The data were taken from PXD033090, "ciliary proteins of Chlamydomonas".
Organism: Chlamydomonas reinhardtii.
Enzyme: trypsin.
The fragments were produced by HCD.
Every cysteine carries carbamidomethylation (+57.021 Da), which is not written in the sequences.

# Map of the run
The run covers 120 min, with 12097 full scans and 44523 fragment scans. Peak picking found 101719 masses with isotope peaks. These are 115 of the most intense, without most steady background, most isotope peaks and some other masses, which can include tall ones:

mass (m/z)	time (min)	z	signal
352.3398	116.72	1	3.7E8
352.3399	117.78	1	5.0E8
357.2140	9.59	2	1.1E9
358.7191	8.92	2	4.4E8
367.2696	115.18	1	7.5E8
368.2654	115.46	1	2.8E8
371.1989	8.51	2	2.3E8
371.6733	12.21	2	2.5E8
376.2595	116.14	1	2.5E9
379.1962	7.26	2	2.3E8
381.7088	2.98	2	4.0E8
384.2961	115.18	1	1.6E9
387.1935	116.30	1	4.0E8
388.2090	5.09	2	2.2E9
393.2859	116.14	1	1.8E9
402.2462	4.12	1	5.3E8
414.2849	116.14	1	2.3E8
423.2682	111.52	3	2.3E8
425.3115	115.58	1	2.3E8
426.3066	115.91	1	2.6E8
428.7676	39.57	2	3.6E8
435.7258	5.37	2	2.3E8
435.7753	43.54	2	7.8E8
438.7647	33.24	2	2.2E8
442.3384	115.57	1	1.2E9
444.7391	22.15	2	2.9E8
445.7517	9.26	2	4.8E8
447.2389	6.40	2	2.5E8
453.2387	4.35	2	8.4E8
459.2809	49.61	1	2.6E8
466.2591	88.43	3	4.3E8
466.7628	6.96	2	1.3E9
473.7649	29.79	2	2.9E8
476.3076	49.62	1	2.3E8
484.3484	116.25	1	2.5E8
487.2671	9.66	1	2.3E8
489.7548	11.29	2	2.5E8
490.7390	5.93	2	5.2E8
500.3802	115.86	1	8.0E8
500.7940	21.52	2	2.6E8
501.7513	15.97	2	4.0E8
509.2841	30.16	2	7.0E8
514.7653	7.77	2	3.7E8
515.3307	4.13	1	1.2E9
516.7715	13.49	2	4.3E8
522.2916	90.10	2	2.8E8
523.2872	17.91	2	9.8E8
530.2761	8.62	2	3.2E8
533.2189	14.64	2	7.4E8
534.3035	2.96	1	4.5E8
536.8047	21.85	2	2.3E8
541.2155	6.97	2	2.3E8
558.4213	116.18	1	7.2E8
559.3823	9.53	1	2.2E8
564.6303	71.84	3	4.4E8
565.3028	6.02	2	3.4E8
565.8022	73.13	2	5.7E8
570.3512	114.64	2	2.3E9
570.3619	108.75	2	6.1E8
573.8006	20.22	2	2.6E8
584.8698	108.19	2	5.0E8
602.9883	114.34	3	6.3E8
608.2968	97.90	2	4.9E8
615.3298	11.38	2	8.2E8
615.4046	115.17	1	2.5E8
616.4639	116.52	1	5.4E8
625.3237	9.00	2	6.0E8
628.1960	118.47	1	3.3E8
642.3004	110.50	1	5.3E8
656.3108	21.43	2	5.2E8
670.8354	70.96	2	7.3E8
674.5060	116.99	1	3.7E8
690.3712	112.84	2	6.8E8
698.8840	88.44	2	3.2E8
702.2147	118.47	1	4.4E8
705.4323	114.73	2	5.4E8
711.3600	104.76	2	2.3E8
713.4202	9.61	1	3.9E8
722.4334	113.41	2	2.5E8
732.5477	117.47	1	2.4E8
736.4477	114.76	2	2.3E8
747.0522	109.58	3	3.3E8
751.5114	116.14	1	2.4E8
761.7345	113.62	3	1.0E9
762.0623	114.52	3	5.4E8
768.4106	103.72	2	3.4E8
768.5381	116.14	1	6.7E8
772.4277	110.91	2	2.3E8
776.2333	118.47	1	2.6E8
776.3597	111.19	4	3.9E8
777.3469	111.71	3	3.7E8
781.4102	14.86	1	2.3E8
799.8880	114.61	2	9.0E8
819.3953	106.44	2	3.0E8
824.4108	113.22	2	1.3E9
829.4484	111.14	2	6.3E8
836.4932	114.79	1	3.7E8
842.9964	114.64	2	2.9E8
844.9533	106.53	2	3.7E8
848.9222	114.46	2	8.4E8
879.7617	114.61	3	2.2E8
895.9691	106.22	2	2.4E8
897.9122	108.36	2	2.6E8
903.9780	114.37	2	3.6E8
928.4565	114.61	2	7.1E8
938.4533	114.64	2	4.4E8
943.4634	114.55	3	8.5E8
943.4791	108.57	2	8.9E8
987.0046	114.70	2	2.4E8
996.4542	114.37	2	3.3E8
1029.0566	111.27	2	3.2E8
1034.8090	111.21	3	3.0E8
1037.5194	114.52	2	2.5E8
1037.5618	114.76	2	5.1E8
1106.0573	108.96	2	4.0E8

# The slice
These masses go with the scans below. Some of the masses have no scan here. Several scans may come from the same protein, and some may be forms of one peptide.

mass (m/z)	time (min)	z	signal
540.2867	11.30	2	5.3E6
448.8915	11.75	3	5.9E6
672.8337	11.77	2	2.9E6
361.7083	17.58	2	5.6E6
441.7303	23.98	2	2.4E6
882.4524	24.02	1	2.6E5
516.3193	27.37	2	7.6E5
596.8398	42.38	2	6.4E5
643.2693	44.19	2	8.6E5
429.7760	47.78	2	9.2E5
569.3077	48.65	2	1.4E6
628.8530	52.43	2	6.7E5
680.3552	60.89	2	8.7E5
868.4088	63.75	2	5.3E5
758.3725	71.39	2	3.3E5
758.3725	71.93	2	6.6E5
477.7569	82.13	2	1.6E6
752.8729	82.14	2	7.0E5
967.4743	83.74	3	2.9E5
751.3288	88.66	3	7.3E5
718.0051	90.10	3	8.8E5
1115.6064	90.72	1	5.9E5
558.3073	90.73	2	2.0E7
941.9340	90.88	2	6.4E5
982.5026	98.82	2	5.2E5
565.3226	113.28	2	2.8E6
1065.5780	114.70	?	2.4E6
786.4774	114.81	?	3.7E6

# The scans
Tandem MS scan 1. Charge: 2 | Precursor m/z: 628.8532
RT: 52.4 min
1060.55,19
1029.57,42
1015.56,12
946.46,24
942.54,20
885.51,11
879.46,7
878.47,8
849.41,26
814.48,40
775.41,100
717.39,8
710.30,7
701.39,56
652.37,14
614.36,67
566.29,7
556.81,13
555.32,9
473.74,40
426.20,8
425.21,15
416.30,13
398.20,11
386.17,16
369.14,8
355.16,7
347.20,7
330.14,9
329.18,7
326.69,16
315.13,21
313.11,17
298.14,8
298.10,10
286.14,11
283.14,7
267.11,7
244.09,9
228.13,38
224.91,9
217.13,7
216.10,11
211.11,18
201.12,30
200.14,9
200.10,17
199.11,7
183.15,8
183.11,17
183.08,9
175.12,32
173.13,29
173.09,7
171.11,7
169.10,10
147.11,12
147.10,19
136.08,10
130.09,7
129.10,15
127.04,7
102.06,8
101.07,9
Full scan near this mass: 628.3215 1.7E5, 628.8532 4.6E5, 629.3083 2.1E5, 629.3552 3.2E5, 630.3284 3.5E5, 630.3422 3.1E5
Identified fragments: y1+ +R (175.12), y3+ +TA (347.20), y6+ +PGI (614.36), y7+ +S (701.39), y8+ +L (814.48), y9+ +A (885.51), y10+ +G (942.54), y11+ +S (1029.57), b2+ +LN (228.13), b2-NH3+ (211.11), b3-NH3+ (298.14), b4-NH3+ (355.16), b5-H2O+ (425.21), b5-NH3+ (426.20), a2+ (200.14), int(SGA) (216.10), int(SGAL) (329.18), int(NSGA) (330.14)
Candidate sequences:
1. LNSGALSPGITAR [secure]

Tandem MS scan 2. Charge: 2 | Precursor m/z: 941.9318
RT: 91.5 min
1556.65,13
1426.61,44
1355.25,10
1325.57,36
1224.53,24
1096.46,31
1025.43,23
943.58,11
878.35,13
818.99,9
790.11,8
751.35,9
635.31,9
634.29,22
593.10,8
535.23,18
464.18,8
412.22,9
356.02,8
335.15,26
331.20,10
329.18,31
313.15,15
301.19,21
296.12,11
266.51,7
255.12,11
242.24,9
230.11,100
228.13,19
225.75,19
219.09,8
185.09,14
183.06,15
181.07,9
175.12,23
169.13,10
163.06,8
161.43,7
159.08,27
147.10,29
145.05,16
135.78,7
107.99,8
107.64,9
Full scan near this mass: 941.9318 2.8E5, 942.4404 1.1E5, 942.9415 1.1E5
Identified fragments: y1+ +R (175.12), y2+ +C (335.15), y3+ +E (464.18), y4+ +A (535.23), y5+ +V (634.29), y7+ +ED (878.35), y8+ +F (1025.43), y9+ +A (1096.46), y10+ +Q (1224.53), y11+ +T (1325.57), y12+ +T (1426.61), b2+ +TG (159.08), b3+ +A (230.11), b4+ +V (329.18), a4+ (301.19), int(VQ) (228.13)
Candidate sequences:
1. TGAVQTTQAFEDVAECR [secure]

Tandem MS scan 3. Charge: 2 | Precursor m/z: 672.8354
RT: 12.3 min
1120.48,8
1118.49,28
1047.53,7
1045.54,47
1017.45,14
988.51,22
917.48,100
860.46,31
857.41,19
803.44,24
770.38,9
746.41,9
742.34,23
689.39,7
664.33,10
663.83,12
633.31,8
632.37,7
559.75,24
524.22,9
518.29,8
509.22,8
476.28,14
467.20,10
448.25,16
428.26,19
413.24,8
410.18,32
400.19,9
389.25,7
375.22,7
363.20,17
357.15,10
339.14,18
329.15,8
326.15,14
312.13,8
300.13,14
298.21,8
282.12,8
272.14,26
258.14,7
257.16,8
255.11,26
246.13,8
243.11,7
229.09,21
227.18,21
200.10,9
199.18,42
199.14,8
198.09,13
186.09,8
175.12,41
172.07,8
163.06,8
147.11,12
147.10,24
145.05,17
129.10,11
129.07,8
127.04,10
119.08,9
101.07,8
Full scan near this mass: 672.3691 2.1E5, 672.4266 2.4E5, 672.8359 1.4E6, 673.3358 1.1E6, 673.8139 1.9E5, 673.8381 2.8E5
Identified fragments: y1+ +R (175.12), y3+ +ST (363.20), y4+ +L (476.28), y6+ +GV (632.37), y7+ +G (689.39), y8+ +G (746.41), y9+ +G (803.44), y10+ +G (860.46), y11+ +G (917.48), y12+ +A (988.51), y13+ +G (1045.54), b3+ +GGG (172.07), b4+ +G (229.09), b5+ +A (300.13), b6+ +G (357.15), b5-H2O+ (282.12), b6-H2O+ (339.14), b7-H2O+ (410.18), b8-H2O+ (467.20), b9-H2O+ (524.22), a5+ (272.14), precursor-H2O++ (663.83), int(GA-CO) (101.07), int(GA) (129.07), int(GGA) (186.09), int(AGA) (200.10), int(GGGA) (243.11)
Candidate sequences:
1. GGGGAGAGGGGGGVLSTR [secure]
Looks chimeric with: IITCSHDETIR [z=2] - b2+ (227.18), y3+ (389.25), y4+ (518.29), y5+ (633.31), y6+ (770.38), y7+ (857.41), y9+ (1118.49)

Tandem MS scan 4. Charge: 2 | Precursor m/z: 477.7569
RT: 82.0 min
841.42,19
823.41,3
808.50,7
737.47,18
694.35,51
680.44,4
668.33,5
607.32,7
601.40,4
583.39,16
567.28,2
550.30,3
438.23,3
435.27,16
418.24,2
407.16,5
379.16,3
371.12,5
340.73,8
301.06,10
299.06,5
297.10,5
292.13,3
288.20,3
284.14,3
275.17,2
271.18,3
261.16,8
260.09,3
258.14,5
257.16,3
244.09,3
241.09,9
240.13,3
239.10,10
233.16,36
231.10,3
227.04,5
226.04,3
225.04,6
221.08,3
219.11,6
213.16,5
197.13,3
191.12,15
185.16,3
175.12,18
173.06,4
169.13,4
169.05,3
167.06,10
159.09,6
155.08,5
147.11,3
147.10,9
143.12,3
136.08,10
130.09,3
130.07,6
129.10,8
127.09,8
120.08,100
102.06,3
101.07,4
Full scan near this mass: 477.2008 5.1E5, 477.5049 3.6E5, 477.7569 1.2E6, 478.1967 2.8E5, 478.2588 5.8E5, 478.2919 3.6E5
Identified fragments: y1+ +R (175.12), y2+ +I (288.20), y3+ +F (435.27), y4+ +D (550.30), y5+ +G (607.32), y6+ +S (694.35), y7+ +F (841.42), b2+ +IF (261.16), y2-NH3+ (271.18), y3-NH3+ (418.24), y7-H2O+ (823.41), a2+ (233.16), int(GD) (173.06), int(SGD) (260.09), int(FSG) (292.13), int(FSGD) (407.16), Imm-F (120.08)
Candidate sequences:
1. IFSGDFIR [secure]

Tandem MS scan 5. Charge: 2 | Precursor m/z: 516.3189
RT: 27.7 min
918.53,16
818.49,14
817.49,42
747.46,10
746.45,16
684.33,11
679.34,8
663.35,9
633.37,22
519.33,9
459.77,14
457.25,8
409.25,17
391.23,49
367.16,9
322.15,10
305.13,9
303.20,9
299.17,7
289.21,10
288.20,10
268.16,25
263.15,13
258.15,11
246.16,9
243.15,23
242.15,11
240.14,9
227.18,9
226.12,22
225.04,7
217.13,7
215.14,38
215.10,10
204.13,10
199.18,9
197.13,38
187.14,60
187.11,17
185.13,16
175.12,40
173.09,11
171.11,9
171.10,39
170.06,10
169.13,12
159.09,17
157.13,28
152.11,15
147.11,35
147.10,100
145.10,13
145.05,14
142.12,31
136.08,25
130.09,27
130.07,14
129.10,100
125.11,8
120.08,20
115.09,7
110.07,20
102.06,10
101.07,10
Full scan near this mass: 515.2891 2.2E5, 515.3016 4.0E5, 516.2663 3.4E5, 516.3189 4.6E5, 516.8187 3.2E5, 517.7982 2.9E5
Identified fragments: y1+ +K (147.11), y3+ +PF (391.23), y4+ +K (519.33), y5+ +N (633.37), y6+ +L (746.45), y7+ +A (817.49), y7++ (409.25), y8+ +T (918.53), y8++ (459.77), b2+ +LT (215.14), y1-H2O+ (129.10), y1-NH3+ (130.09), b2-H2O+ (197.13), b3-H2O+ (268.16), a2+ (187.14), int(ALN) (299.17), Imm-F (120.08)
Candidate sequences:
1. LTALNKPFK [secure]

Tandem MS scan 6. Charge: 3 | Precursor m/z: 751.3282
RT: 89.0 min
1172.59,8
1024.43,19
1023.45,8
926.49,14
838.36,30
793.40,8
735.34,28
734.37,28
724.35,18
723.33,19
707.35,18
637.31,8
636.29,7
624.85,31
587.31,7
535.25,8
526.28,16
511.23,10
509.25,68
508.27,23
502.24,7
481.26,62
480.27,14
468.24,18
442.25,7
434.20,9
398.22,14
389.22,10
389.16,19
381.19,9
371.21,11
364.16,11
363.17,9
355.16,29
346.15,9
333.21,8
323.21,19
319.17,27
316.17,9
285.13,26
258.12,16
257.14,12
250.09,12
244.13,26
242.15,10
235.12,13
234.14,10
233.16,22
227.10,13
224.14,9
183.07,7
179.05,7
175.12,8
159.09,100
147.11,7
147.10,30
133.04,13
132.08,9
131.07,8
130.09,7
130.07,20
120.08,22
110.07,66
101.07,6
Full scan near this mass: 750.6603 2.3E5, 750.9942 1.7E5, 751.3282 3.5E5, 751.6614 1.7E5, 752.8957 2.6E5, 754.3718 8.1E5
Identified fragments: y1+ +R (175.12), y3+ +GS (319.17), y4+ +D (434.20), y5+ +T (535.25), y6+ +T (636.29), y7+ +S (723.33), y8+ +D (838.36), y9+ +W (1024.43), b9+ (793.40), b11-NH3+ (1023.45), int(AGL) (242.15), int(TAA) (244.13), int(HTAA) (381.19), Imm-H (110.07), Imm-C(cam) (133.04), Imm-W (159.09)
Candidate sequences:
1. NGAGLHTAASCWWDSTTDGSR with an M+2 precursor [probable]

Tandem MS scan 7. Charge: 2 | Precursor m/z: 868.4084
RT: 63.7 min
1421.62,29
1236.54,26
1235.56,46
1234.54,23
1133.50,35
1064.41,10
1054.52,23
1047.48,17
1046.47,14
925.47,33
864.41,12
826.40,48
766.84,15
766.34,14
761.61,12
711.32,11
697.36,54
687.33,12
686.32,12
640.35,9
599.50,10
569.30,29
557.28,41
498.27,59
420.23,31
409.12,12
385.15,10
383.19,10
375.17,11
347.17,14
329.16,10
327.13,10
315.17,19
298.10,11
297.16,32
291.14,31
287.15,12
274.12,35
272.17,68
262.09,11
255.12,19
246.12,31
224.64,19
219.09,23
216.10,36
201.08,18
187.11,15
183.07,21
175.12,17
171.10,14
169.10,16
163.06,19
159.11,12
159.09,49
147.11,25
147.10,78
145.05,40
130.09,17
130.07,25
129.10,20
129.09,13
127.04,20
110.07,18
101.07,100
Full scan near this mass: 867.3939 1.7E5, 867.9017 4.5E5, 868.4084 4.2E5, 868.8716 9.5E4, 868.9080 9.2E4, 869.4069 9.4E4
Identified fragments: y1+ +K (147.11), y3+ +CI (420.23), y4+ +H (557.28), y5+ +E (686.32), y8+ +SCL (1046.47), y9+ +S (1133.50), y10+ +T (1234.54), b2+ +VS (187.11), b3+ +Q (315.17), y1-H2O+ (129.10), y1-NH3+ (130.09), y12-NH3++ (766.34), b2-H2O+ (169.10), b3-H2O+ (297.16), a2+ (159.11), int(WTS) (375.17), Imm-Q (101.07), Imm-H (110.07), Imm-W (159.09), y12-NH3++ M+1 (766.84), y8+ M+1 (1047.48)
Candidate sequences:
1. VSQWTSSCLEHCIK with an M+1 precursor [secure]

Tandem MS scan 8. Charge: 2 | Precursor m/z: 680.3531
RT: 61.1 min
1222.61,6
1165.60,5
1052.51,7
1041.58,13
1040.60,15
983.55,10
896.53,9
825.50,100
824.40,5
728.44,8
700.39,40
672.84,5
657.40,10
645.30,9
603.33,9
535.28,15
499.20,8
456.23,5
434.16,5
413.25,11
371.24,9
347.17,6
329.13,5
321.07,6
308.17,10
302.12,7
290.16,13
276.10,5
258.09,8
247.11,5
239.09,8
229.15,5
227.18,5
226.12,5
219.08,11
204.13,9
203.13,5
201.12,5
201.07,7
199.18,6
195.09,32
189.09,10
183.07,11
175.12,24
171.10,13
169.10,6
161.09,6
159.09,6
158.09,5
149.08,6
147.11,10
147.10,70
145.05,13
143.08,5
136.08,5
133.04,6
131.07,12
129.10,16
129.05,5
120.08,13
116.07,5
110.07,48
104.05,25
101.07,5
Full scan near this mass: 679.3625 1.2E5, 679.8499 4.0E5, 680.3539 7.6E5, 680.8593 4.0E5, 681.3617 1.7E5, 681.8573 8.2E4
Identified fragments: y1+ +R (175.12), y7+ (657.40), y8+ +A (728.44), y9+ +P (825.50), y9++ (413.25), y10+ +A (896.53), y11+ +S (983.55), b2+ +TS (189.09), y1-NH3+ (158.09), b3-H2O+ (302.12), a2+ (161.09), int(PAG) (226.12), int(SMG-H2O) (258.09), int(SMG) (276.10), Imm-M (104.05)
Candidate sequences:
1. TSMGSAPAGAAAVIR [probable]

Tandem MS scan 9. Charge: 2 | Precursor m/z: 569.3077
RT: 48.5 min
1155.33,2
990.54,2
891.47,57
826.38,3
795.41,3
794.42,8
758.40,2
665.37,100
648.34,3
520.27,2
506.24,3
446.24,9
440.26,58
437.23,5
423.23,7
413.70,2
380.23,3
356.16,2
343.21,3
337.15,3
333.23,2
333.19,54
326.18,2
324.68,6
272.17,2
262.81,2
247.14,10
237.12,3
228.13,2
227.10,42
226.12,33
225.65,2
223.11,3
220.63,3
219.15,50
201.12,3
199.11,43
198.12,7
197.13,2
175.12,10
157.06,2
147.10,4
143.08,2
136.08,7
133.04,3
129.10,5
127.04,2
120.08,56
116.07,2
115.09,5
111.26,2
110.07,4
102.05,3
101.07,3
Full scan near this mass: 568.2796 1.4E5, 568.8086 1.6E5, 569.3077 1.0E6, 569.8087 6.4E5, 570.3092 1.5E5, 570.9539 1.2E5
Identified fragments: y1+ +R (175.12), y3+ +PA (343.21), y4+ +P (440.26), y6+ +PQ (665.37), y6++ (333.19), y7+ +E (794.42), y8+ +P (891.47), y8++ (446.24), b2+ +VF (247.14), b7+ (795.41), y4-NH3+ (423.23), y6-NH3+ (648.34), y6-NH3++ (324.68), y8-H2O++ (437.23), a2+ (219.15), int(PQ-CO) (198.12), int(PE-CO) (199.11), int(PQ) (226.12), int(PE) (227.10), Imm-Q (101.07), Imm-E (102.05), Imm-F (120.08)
Candidate sequences:
1. VFPEPQPPAR [secure]

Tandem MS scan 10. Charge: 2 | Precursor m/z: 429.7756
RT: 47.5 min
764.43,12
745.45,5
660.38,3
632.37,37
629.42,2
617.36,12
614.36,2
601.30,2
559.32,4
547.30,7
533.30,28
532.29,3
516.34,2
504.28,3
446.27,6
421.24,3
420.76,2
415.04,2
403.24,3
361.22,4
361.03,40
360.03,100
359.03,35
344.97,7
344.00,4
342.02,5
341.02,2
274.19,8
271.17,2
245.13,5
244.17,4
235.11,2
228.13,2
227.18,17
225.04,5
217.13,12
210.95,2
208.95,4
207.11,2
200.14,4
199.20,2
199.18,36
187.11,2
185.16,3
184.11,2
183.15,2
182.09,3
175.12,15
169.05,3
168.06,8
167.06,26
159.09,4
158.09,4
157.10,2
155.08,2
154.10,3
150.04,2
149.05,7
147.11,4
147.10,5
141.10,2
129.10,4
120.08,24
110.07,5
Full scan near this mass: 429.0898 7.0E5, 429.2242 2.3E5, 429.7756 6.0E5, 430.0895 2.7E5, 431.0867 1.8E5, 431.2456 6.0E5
Identified fragments: y1+ +R (175.12), y4+ +GTL (446.27), y5+ +S (533.30), y6+ +V (632.37), y7+ +L (745.45), b2+ +LL (227.18), y1-NH3+ (158.09), y2-NH3+ (271.17), y6-H2O+ (614.36), a2+ (199.18)
Candidate sequences:
1. LLVSGTLR [probable]

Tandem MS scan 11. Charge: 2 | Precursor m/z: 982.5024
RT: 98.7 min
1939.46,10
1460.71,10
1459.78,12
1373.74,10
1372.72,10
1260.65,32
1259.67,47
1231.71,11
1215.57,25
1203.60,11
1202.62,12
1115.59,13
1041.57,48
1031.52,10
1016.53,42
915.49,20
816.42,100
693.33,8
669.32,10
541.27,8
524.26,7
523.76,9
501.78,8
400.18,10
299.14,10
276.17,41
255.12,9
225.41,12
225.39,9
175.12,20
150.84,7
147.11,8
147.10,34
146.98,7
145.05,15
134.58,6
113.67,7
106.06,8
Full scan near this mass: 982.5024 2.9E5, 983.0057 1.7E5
Identified fragments: y1+ +R (175.12), y2+ +T (276.17), y8+ (816.42), y9+ +V (915.49), y10+ +T (1016.53), y11+ +V (1115.59), y12+ +S (1202.62), y13+ +G (1259.67), y14+ +L (1372.72), y15+ +S (1459.78), b17+ (1460.71), b4-H2O+ (299.14), b5-H2O+ (400.18), b12-H2O+ (1031.52)
Candidate sequences:
1. AGSTTSSLGSVTVPASGLDTR [secure]

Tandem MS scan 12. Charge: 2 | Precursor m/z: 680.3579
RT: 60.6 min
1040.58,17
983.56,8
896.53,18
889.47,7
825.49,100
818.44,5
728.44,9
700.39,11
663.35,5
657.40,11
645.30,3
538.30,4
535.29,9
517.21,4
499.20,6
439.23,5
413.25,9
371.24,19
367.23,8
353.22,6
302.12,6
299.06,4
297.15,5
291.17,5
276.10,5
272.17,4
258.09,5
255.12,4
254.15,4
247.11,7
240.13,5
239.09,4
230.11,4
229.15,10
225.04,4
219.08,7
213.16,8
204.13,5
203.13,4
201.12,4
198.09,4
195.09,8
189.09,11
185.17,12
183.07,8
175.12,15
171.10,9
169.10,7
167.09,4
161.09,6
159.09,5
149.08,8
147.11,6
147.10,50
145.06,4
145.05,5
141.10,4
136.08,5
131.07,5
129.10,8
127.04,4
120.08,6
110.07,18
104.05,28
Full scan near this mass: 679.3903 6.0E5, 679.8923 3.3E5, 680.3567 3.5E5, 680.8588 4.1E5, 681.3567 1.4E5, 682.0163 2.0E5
Same precursor as scan 8. Shared peaks include scan 8's b2+, y1+, y7+, y8+, y9+, y9++, y10+ and y11+.
Identified fragments: y1+ +R (175.12), y7+ (657.40), y8+ +A (728.44), y9+ +P (825.49), y9++ (413.25), y10+ +A (896.53), y11+ +S (983.56), y12+ +G (1040.58), b2+ +TS (189.09), b3-H2O+ (302.12), b6-H2O+ (517.21), a2+ (161.09), int(APA) (240.13), int(SMG-H2O) (258.09), int(SMG) (276.10), int(APAG) (297.15), int(PAGAAA) (439.23), Imm-M (104.05)
Candidate sequences:
1. TSMGSAPAGAAAVIR [secure]

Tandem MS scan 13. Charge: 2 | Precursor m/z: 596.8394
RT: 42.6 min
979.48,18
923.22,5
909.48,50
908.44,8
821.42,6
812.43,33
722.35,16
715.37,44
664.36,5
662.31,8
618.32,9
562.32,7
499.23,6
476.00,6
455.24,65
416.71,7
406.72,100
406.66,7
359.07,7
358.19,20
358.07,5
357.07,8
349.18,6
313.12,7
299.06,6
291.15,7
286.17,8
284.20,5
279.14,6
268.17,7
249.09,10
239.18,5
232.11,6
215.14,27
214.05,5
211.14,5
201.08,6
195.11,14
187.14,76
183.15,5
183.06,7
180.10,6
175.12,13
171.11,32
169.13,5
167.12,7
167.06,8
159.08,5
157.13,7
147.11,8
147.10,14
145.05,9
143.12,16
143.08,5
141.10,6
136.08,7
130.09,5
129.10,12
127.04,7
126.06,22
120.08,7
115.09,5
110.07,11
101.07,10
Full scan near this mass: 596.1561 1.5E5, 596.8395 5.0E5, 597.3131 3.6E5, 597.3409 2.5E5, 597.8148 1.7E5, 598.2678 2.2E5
Identified fragments: y1+ +R (175.12), y6+ (618.32), y7+ +P (715.37), y7++ (358.19), y8+ +P (812.43), y8++ (406.72), y9+ +P (909.48), y9++ (455.24), b2+ +VA (171.11), b3+ +L (284.20), y7-H2O++ (349.18), a2+ (143.12), int(PP-CO) (167.12), int(LP-CO) (183.15), int(PP) (195.11), int(LP) (211.14)
Candidate sequences:
1. VALPPPATSPSR [secure]
Looks chimeric with: TLASVCGSLSAK [z=2] - y1+ (147.11), b2+ (215.14), b3+ (286.17), y6+ (562.32), y7+ (722.35), y8+ (821.42), y10+ (979.48)

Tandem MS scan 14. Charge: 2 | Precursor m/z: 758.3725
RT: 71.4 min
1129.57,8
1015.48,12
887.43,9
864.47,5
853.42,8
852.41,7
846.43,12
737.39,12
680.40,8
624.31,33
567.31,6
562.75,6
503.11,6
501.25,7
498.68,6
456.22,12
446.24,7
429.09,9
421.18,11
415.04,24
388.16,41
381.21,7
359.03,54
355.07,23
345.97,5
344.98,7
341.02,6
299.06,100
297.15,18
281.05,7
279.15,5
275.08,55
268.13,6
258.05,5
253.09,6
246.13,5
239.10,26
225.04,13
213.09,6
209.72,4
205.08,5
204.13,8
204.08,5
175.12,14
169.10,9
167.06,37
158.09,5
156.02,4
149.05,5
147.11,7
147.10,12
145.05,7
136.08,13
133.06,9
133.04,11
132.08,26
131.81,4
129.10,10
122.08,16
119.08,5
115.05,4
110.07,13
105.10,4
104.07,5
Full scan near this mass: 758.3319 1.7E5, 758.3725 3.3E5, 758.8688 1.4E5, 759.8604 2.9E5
Identified fragments: y1+ +K (147.11), y2+ +G (204.13), y4+ +HD (456.22), y6+ +PA (624.31), y7+ +I (737.39), y8+ +D (852.41), y9+ +Y (1015.48), b2+ +NC (275.08), b3+ +L (388.16), b4+ +L (501.25), y1-H2O+ (129.10), b2-NH3+ (258.05), int(PAHD) (421.18), Imm-H (110.07), Imm-C(cam) (133.04), Imm-Y (136.08)
Candidate sequences:
1. NCLLYDIPAHDGK [probable]

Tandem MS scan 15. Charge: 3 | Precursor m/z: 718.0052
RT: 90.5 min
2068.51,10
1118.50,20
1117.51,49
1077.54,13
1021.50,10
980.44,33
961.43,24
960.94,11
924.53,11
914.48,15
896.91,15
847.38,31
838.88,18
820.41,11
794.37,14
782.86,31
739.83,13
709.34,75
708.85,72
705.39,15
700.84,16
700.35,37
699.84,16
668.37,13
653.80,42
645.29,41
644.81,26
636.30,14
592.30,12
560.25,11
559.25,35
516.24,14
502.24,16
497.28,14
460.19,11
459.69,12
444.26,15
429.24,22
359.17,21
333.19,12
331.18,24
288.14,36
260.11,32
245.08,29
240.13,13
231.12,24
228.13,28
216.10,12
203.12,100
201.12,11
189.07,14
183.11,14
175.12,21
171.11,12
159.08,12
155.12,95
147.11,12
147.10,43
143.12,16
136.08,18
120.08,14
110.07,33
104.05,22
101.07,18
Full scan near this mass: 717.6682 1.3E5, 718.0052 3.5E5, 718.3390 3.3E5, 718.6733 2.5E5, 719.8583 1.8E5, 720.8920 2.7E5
Identified fragments: y1+ +R (175.12), y3+ +GT (333.19), y6+ +SAT (592.30), y7+ +L (705.39), y8+ +D (820.41), y9+ +C (980.44), y10+ +H (1117.51), y10++ (559.25), y15++ (782.86), y16++ +E (847.38), y17++ +V (896.91), y19++ +GA (960.94), b2+ +VM (231.12), b3+ +G (288.14), b4+ +A (359.17), y16-NH3++ (838.88), a2+ (203.12), a4+ (331.18), int(GAV) (228.13), int(MGA) (260.11), Imm-M (104.05), Imm-H (110.07), Imm-F (120.08), y19++ M+1 (961.43)
Candidate sequences:
1. VMGAVESGGFVHCDLSATGTR with an M+1 precursor [secure]

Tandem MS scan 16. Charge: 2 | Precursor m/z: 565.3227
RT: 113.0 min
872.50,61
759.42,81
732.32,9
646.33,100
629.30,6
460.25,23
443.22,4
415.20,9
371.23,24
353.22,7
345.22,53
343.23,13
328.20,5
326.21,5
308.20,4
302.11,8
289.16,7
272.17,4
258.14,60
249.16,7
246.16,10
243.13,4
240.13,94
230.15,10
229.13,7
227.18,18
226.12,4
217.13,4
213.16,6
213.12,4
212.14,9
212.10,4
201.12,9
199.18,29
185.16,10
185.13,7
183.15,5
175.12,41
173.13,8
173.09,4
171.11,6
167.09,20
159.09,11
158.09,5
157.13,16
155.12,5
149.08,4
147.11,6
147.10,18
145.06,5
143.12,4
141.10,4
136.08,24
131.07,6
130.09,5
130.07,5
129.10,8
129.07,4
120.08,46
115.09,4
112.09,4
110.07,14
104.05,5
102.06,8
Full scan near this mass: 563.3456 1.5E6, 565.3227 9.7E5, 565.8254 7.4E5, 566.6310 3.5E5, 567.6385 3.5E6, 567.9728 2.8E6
Identified fragments: y1+ +R (175.12), y2+ +A (246.16), y3+ +V (345.22), y4+ +D (460.25), y5+ +W (646.33), y6+ +I (759.42), y7+ +L (872.50), b2+ +GS (145.06), b3+ +I (258.14), b4+ +L (371.23), y1-NH3+ (158.09), y2-NH3+ (229.13), y3-NH3+ (328.20), y4-NH3+ (443.22), y5-NH3+ (629.30), b3-H2O+ (240.13), b4-H2O+ (353.22), a3+ (230.15), a4+ (343.23), int(VA-CO) (143.12), int(VA) (171.11), int(SI-CO) (173.13), int(IL-CO) (199.18), int(SI) (201.12), int(IL) (227.18), int(WD) (302.11), int(IWD) (415.20), Imm-R-NH3 (112.09), Imm-W (159.09)
Candidate sequences:
1. GSILIWDVAR [secure]

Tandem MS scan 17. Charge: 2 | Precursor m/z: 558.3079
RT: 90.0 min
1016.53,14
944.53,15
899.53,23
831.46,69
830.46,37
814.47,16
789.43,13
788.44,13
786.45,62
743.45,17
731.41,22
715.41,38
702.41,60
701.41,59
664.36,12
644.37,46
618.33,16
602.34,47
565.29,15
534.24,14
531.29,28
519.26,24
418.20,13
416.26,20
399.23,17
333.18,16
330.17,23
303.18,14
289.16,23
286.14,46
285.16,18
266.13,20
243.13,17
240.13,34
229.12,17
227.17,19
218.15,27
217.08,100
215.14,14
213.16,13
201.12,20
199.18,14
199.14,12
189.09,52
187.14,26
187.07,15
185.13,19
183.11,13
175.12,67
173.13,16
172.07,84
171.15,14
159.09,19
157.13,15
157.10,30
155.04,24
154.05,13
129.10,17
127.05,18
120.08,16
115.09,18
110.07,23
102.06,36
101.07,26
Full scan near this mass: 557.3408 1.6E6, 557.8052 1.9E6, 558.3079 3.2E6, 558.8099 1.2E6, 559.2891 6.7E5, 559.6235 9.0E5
Identified fragments: y2+ +AK (218.15), y3+ +D (333.18), y4+ +W (519.26), y5+ +V (618.33), y6+ +L (731.41), b2+ +VG (157.10), b3+ +E (286.14), y2-NH3+ (201.12), a2+ (129.10), Imm-E (102.06), Imm-W (159.09)
Candidate sequences:
1. VGEVLVWDAK [probable]
Looks chimeric with: SEIAALLENR [z=2] - y1+ (175.12), b2+ (217.08), y2+ (289.16), b3+ (330.17), y3+ (418.20), y5+ (644.37), y6+ (715.41), y7+ (786.45), y8+ (899.53)

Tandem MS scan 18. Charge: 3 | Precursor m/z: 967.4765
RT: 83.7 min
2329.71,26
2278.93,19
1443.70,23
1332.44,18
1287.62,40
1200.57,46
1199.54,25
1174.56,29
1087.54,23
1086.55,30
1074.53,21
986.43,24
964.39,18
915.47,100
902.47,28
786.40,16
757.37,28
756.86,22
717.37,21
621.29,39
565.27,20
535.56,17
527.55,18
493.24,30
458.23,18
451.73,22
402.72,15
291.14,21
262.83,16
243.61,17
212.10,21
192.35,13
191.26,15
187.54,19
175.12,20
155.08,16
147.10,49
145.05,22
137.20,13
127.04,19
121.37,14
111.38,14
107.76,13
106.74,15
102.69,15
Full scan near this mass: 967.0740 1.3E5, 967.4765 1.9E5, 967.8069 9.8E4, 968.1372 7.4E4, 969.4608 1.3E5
Identified fragments: y1+ +R (175.12), y9+ (717.37), y11+ +PT (915.47), y11++ (458.23), y14+ +TGT (1174.56), y17+ +PTA (1443.70), y29++ (1287.62), b12+ (1199.54), y18-H2O++ (756.86), y18-NH3++ (757.37)
Candidate sequences:
1. TSHTGTDVTLDAVASPTATGTPTAGASAGGAR with an M+1 precursor [uncertain]

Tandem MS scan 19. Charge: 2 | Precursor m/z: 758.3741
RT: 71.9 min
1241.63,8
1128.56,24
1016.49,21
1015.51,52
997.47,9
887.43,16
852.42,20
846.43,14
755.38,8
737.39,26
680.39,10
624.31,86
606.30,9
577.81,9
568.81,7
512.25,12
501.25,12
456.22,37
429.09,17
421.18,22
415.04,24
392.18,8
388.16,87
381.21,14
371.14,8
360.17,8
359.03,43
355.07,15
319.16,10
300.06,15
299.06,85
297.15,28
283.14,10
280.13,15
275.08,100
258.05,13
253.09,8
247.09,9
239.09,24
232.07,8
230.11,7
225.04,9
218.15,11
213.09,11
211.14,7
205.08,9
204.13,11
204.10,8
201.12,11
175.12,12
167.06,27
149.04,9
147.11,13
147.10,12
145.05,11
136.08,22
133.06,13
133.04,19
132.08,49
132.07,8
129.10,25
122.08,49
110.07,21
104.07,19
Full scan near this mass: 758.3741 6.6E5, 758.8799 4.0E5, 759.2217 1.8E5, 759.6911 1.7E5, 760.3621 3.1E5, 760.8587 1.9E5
The same precursor as scan 14. Shared peaks include scan 14's b3+, b4+, y1+, y2+, y4+, y6+, y7+ and y8+.
Identified fragments: y1+ +K (147.11), y2+ +G (204.13), y3+ +D (319.16), y4+ +H (456.22), y6+ +PA (624.31), y7+ +I (737.39), y8+ +D (852.42), y10+ +LY (1128.56), b2+ +NC (275.08), b3+ +L (388.16), b4+ +L (501.25), y1-H2O+ (129.10), y6-H2O+ (606.30), y9-H2O+ (997.47), b2-NH3+ (258.05), b3-NH3+ (371.14), a2+ (247.09), a3+ (360.17), int(LYD) (392.18), int(PAHD) (421.18), Imm-H (110.07), Imm-C(cam) (133.04), Imm-Y (136.08)
Candidate sequences:
1. NCLLYDIPAHDGK [probable]

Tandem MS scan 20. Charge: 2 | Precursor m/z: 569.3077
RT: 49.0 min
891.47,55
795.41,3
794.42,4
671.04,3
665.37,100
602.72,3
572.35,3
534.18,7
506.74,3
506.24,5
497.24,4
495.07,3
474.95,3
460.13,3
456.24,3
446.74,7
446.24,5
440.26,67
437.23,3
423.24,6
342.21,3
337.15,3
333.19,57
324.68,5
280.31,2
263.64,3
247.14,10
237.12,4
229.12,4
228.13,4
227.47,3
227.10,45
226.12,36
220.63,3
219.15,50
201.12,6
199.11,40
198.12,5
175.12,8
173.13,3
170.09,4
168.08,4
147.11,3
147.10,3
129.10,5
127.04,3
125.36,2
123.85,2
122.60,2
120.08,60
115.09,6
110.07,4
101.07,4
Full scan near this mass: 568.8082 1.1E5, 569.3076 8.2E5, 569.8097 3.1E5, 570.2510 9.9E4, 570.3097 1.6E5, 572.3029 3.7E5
The same precursor as scan 9. The peaks in common include scan 9's b7+, y1+, y4+, y6+, y6++, y7+, y8+ and y8++.
Identified fragments: y1+ +R (175.12), y4+ +PPA (440.26), y6+ +PQ (665.37), y6++ (333.19), y7+ +E (794.42), y8+ +P (891.47), y8++ (446.24), b2+ +VF (247.14), b7+ (795.41), y4-NH3+ (423.24), y6-NH3++ (324.68), y8-H2O++ (437.23), a2+ (219.15), int(PQ-CO) (198.12), int(PE-CO) (199.11), int(PQ) (226.12), int(PE) (227.10), Imm-Q (101.07), Imm-F (120.08)
Candidate sequences:
1. VFPEPQPPAR [secure]

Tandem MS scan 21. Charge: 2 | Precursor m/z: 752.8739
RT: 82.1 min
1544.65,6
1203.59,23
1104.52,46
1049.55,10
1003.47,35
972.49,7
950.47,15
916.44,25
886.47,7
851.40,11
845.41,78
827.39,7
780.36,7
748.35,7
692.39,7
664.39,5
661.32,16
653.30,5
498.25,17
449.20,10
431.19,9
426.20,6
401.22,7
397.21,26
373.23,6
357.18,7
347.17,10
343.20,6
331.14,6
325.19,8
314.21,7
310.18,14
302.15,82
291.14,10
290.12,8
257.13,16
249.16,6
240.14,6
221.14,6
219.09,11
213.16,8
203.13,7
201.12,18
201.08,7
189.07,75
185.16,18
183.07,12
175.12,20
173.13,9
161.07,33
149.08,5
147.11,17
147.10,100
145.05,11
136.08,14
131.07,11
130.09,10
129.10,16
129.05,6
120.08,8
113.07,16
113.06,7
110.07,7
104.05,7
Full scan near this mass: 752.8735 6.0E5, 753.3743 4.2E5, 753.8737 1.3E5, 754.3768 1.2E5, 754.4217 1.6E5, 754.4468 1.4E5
Identified fragments: y1+ +K (147.11), y2+ +Y (310.18), y3+ +S (397.21), y4+ +T (498.25), y5+ +Y (661.32), y6+ +S (748.35), y7+ +P (845.41), y8+ +A (916.44), y9+ +S (1003.47), y10+ +T (1104.52), y11+ +V (1203.59), b2+ +GM (189.07), b3+ +I (302.15), b4+ +V (401.22), y1-H2O+ (129.10), y1-NH3+ (130.09), y7-H2O+ (827.39), a2+ (161.07), a4+ (373.23), int(VT-CO) (173.13), int(IV-CO) (185.16), int(VT) (201.12), int(IV) (213.16), int(IVT) (314.21), int(TSAP) (357.18), int(PSYT) (449.20), Imm-M (104.05), Imm-Y (136.08)
Candidate sequences:
1. GMIVTSAPSYTSYK [secure]

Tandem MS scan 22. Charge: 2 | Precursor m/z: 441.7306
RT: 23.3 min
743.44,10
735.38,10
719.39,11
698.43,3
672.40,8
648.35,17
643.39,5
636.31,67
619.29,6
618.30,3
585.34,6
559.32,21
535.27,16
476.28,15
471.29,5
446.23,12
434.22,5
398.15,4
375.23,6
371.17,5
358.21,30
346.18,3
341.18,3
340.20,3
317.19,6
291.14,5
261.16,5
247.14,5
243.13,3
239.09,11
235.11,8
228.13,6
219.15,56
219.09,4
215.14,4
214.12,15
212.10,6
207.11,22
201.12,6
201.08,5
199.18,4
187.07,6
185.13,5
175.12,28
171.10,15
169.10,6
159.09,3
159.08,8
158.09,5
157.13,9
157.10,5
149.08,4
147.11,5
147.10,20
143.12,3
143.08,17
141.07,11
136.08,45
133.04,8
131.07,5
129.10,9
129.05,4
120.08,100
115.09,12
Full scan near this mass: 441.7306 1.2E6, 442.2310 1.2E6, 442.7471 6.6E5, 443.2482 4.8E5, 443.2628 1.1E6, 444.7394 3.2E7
Identified fragments: y1+ +R (175.12), y3+ +CV (434.22), y4+ +T (535.27), y5+ +I (648.35), y6+ +A (719.39), b2+ +YA (235.11), y1-NH3+ (158.09), a2+ (207.11), Imm-C(cam) (133.04), Imm-Y (136.08)
Candidate sequences:
1. YAITCVR [probable]
Looks chimeric with: FVCTSLR [z=2] - b2+ (247.14), y3+ (375.23), y4+ (476.28), y5+ (636.31), y6+ (735.38)

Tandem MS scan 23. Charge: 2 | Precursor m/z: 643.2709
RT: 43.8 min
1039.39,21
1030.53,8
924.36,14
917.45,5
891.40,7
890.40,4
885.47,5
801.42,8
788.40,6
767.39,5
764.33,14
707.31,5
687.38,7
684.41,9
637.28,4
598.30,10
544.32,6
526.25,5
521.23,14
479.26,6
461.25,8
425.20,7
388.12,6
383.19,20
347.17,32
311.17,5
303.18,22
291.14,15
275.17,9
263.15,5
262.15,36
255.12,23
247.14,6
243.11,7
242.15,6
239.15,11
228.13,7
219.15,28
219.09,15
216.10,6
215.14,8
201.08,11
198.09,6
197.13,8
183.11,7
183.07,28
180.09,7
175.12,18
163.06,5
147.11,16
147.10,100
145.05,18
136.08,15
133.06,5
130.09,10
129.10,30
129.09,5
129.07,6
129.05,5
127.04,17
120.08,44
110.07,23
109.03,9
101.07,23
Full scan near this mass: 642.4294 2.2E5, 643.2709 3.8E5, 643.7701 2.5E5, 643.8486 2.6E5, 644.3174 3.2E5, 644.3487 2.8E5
Identified fragments: y1+ +R (175.12), y2+ +S (262.15), y5+ +SGD (521.23), y6+ +W (707.31), y7+ +G (764.33), y8+ +C (924.36), y9+ +D (1039.39), b2+ +VF (247.14), a2+ (219.15), Imm-F (120.08)
Candidate sequences:
1. VFDCGWSGDSR [secure]

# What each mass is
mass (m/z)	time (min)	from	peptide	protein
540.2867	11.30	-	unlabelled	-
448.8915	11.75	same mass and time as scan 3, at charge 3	GGGGAGAGGGGGGVLSTR	Ion transport domain-containing protein (A0A2K3E314)
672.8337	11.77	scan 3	GGGGAGAGGGGGGVLSTR	Ion transport domain-containing protein (A0A2K3E314)
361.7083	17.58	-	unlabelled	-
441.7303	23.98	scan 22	YAITCVR	Ion transport domain-containing protein (A0A2K3E314)
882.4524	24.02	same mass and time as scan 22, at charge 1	YAITCVR	Ion transport domain-containing protein (A0A2K3E314)
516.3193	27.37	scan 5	LTALNKPFK	Dynein light chain Tctex1 (O64980)
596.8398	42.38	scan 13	VALPPPATSPSR	Ion transport domain-containing protein (A0A2K3E314)
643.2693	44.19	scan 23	VFDCGWSGDSR	Ion transport domain-containing protein (A0A2K3E314)
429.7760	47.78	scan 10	LLVSGTLR	Ion transport domain-containing protein (A0A2K3E314)
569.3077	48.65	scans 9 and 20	VFPEPQPPAR	Ion transport domain-containing protein (A0A2K3E314)
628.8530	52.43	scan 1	LNSGALSPGITAR	Ion transport domain-containing protein (A0A2K3E314)
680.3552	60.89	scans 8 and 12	TSMGSAPAGAAAVIR	Ion transport domain-containing protein (A0A2K3E314)
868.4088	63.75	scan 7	VSQWTSSCLEHCIK with an M+1 precursor	Dynein light chain Tctex1 (O64980)
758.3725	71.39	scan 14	NCLLYDIPAHDGK	Ion transport domain-containing protein (A0A2K3E314)
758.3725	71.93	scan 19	NCLLYDIPAHDGK	Ion transport domain-containing protein (A0A2K3E314)
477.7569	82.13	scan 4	IFSGDFIR	Ion transport domain-containing protein (A0A2K3E314)
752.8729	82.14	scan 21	GMIVTSAPSYTSYK	Ion transport domain-containing protein (A0A2K3E314)
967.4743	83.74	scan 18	TSHTGTDVTLDAVASPTATGTPTAGASAGGAR with an M+1 precursor (uncertain)	Ion transport domain-containing protein (A0A2K3E314), if the peptide is right
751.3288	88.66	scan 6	NGAGLHTAASCWWDSTTDGSR with an M+2 precursor	Dynein light chain Tctex1 (O64980)
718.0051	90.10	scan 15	VMGAVESGGFVHCDLSATGTR with an M+1 precursor	Ion transport domain-containing protein (A0A2K3E314)
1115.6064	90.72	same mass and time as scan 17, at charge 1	VGEVLVWDAK	Ion transport domain-containing protein (A0A2K3E314)
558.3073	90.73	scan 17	VGEVLVWDAK	Ion transport domain-containing protein (A0A2K3E314)
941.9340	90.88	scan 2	TGAVQTTQAFEDVAECR	Ion transport domain-containing protein (A0A2K3E314)
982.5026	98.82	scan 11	AGSTTSSLGSVTVPASGLDTR	Ion transport domain-containing protein (A0A2K3E314)
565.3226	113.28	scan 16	GSILIWDVAR	Ion transport domain-containing protein (A0A2K3E314)
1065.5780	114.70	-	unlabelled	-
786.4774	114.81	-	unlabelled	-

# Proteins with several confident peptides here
- Scans 1, 2, 3, 4, 8, 9, 10, 11, 12, 13, 14, 15, 16, 17, 19, 20, 21, 22 and 23: 16 peptides of Ion transport domain-containing protein (CHLRE_02g112200v5, A0A2K3E314). These scans cover residues 83-100, 342-358, 638-647, 803-810, 899-906, 929-935, 1078-1111, 1141-1161, 1318-1332, 1403-1414, 1548-1560, 1591-1611, 1820-1829 and 1907-1920 of its 2986 residues. Scan 18 may belong here too.
- Scans 5, 6 and 7: 3 peptides of Dynein light chain Tctex1 (CHLRE_01g004250v5, O64980). These scans cover residues 40-53, 55-63 and 74-94 of its 114 residues.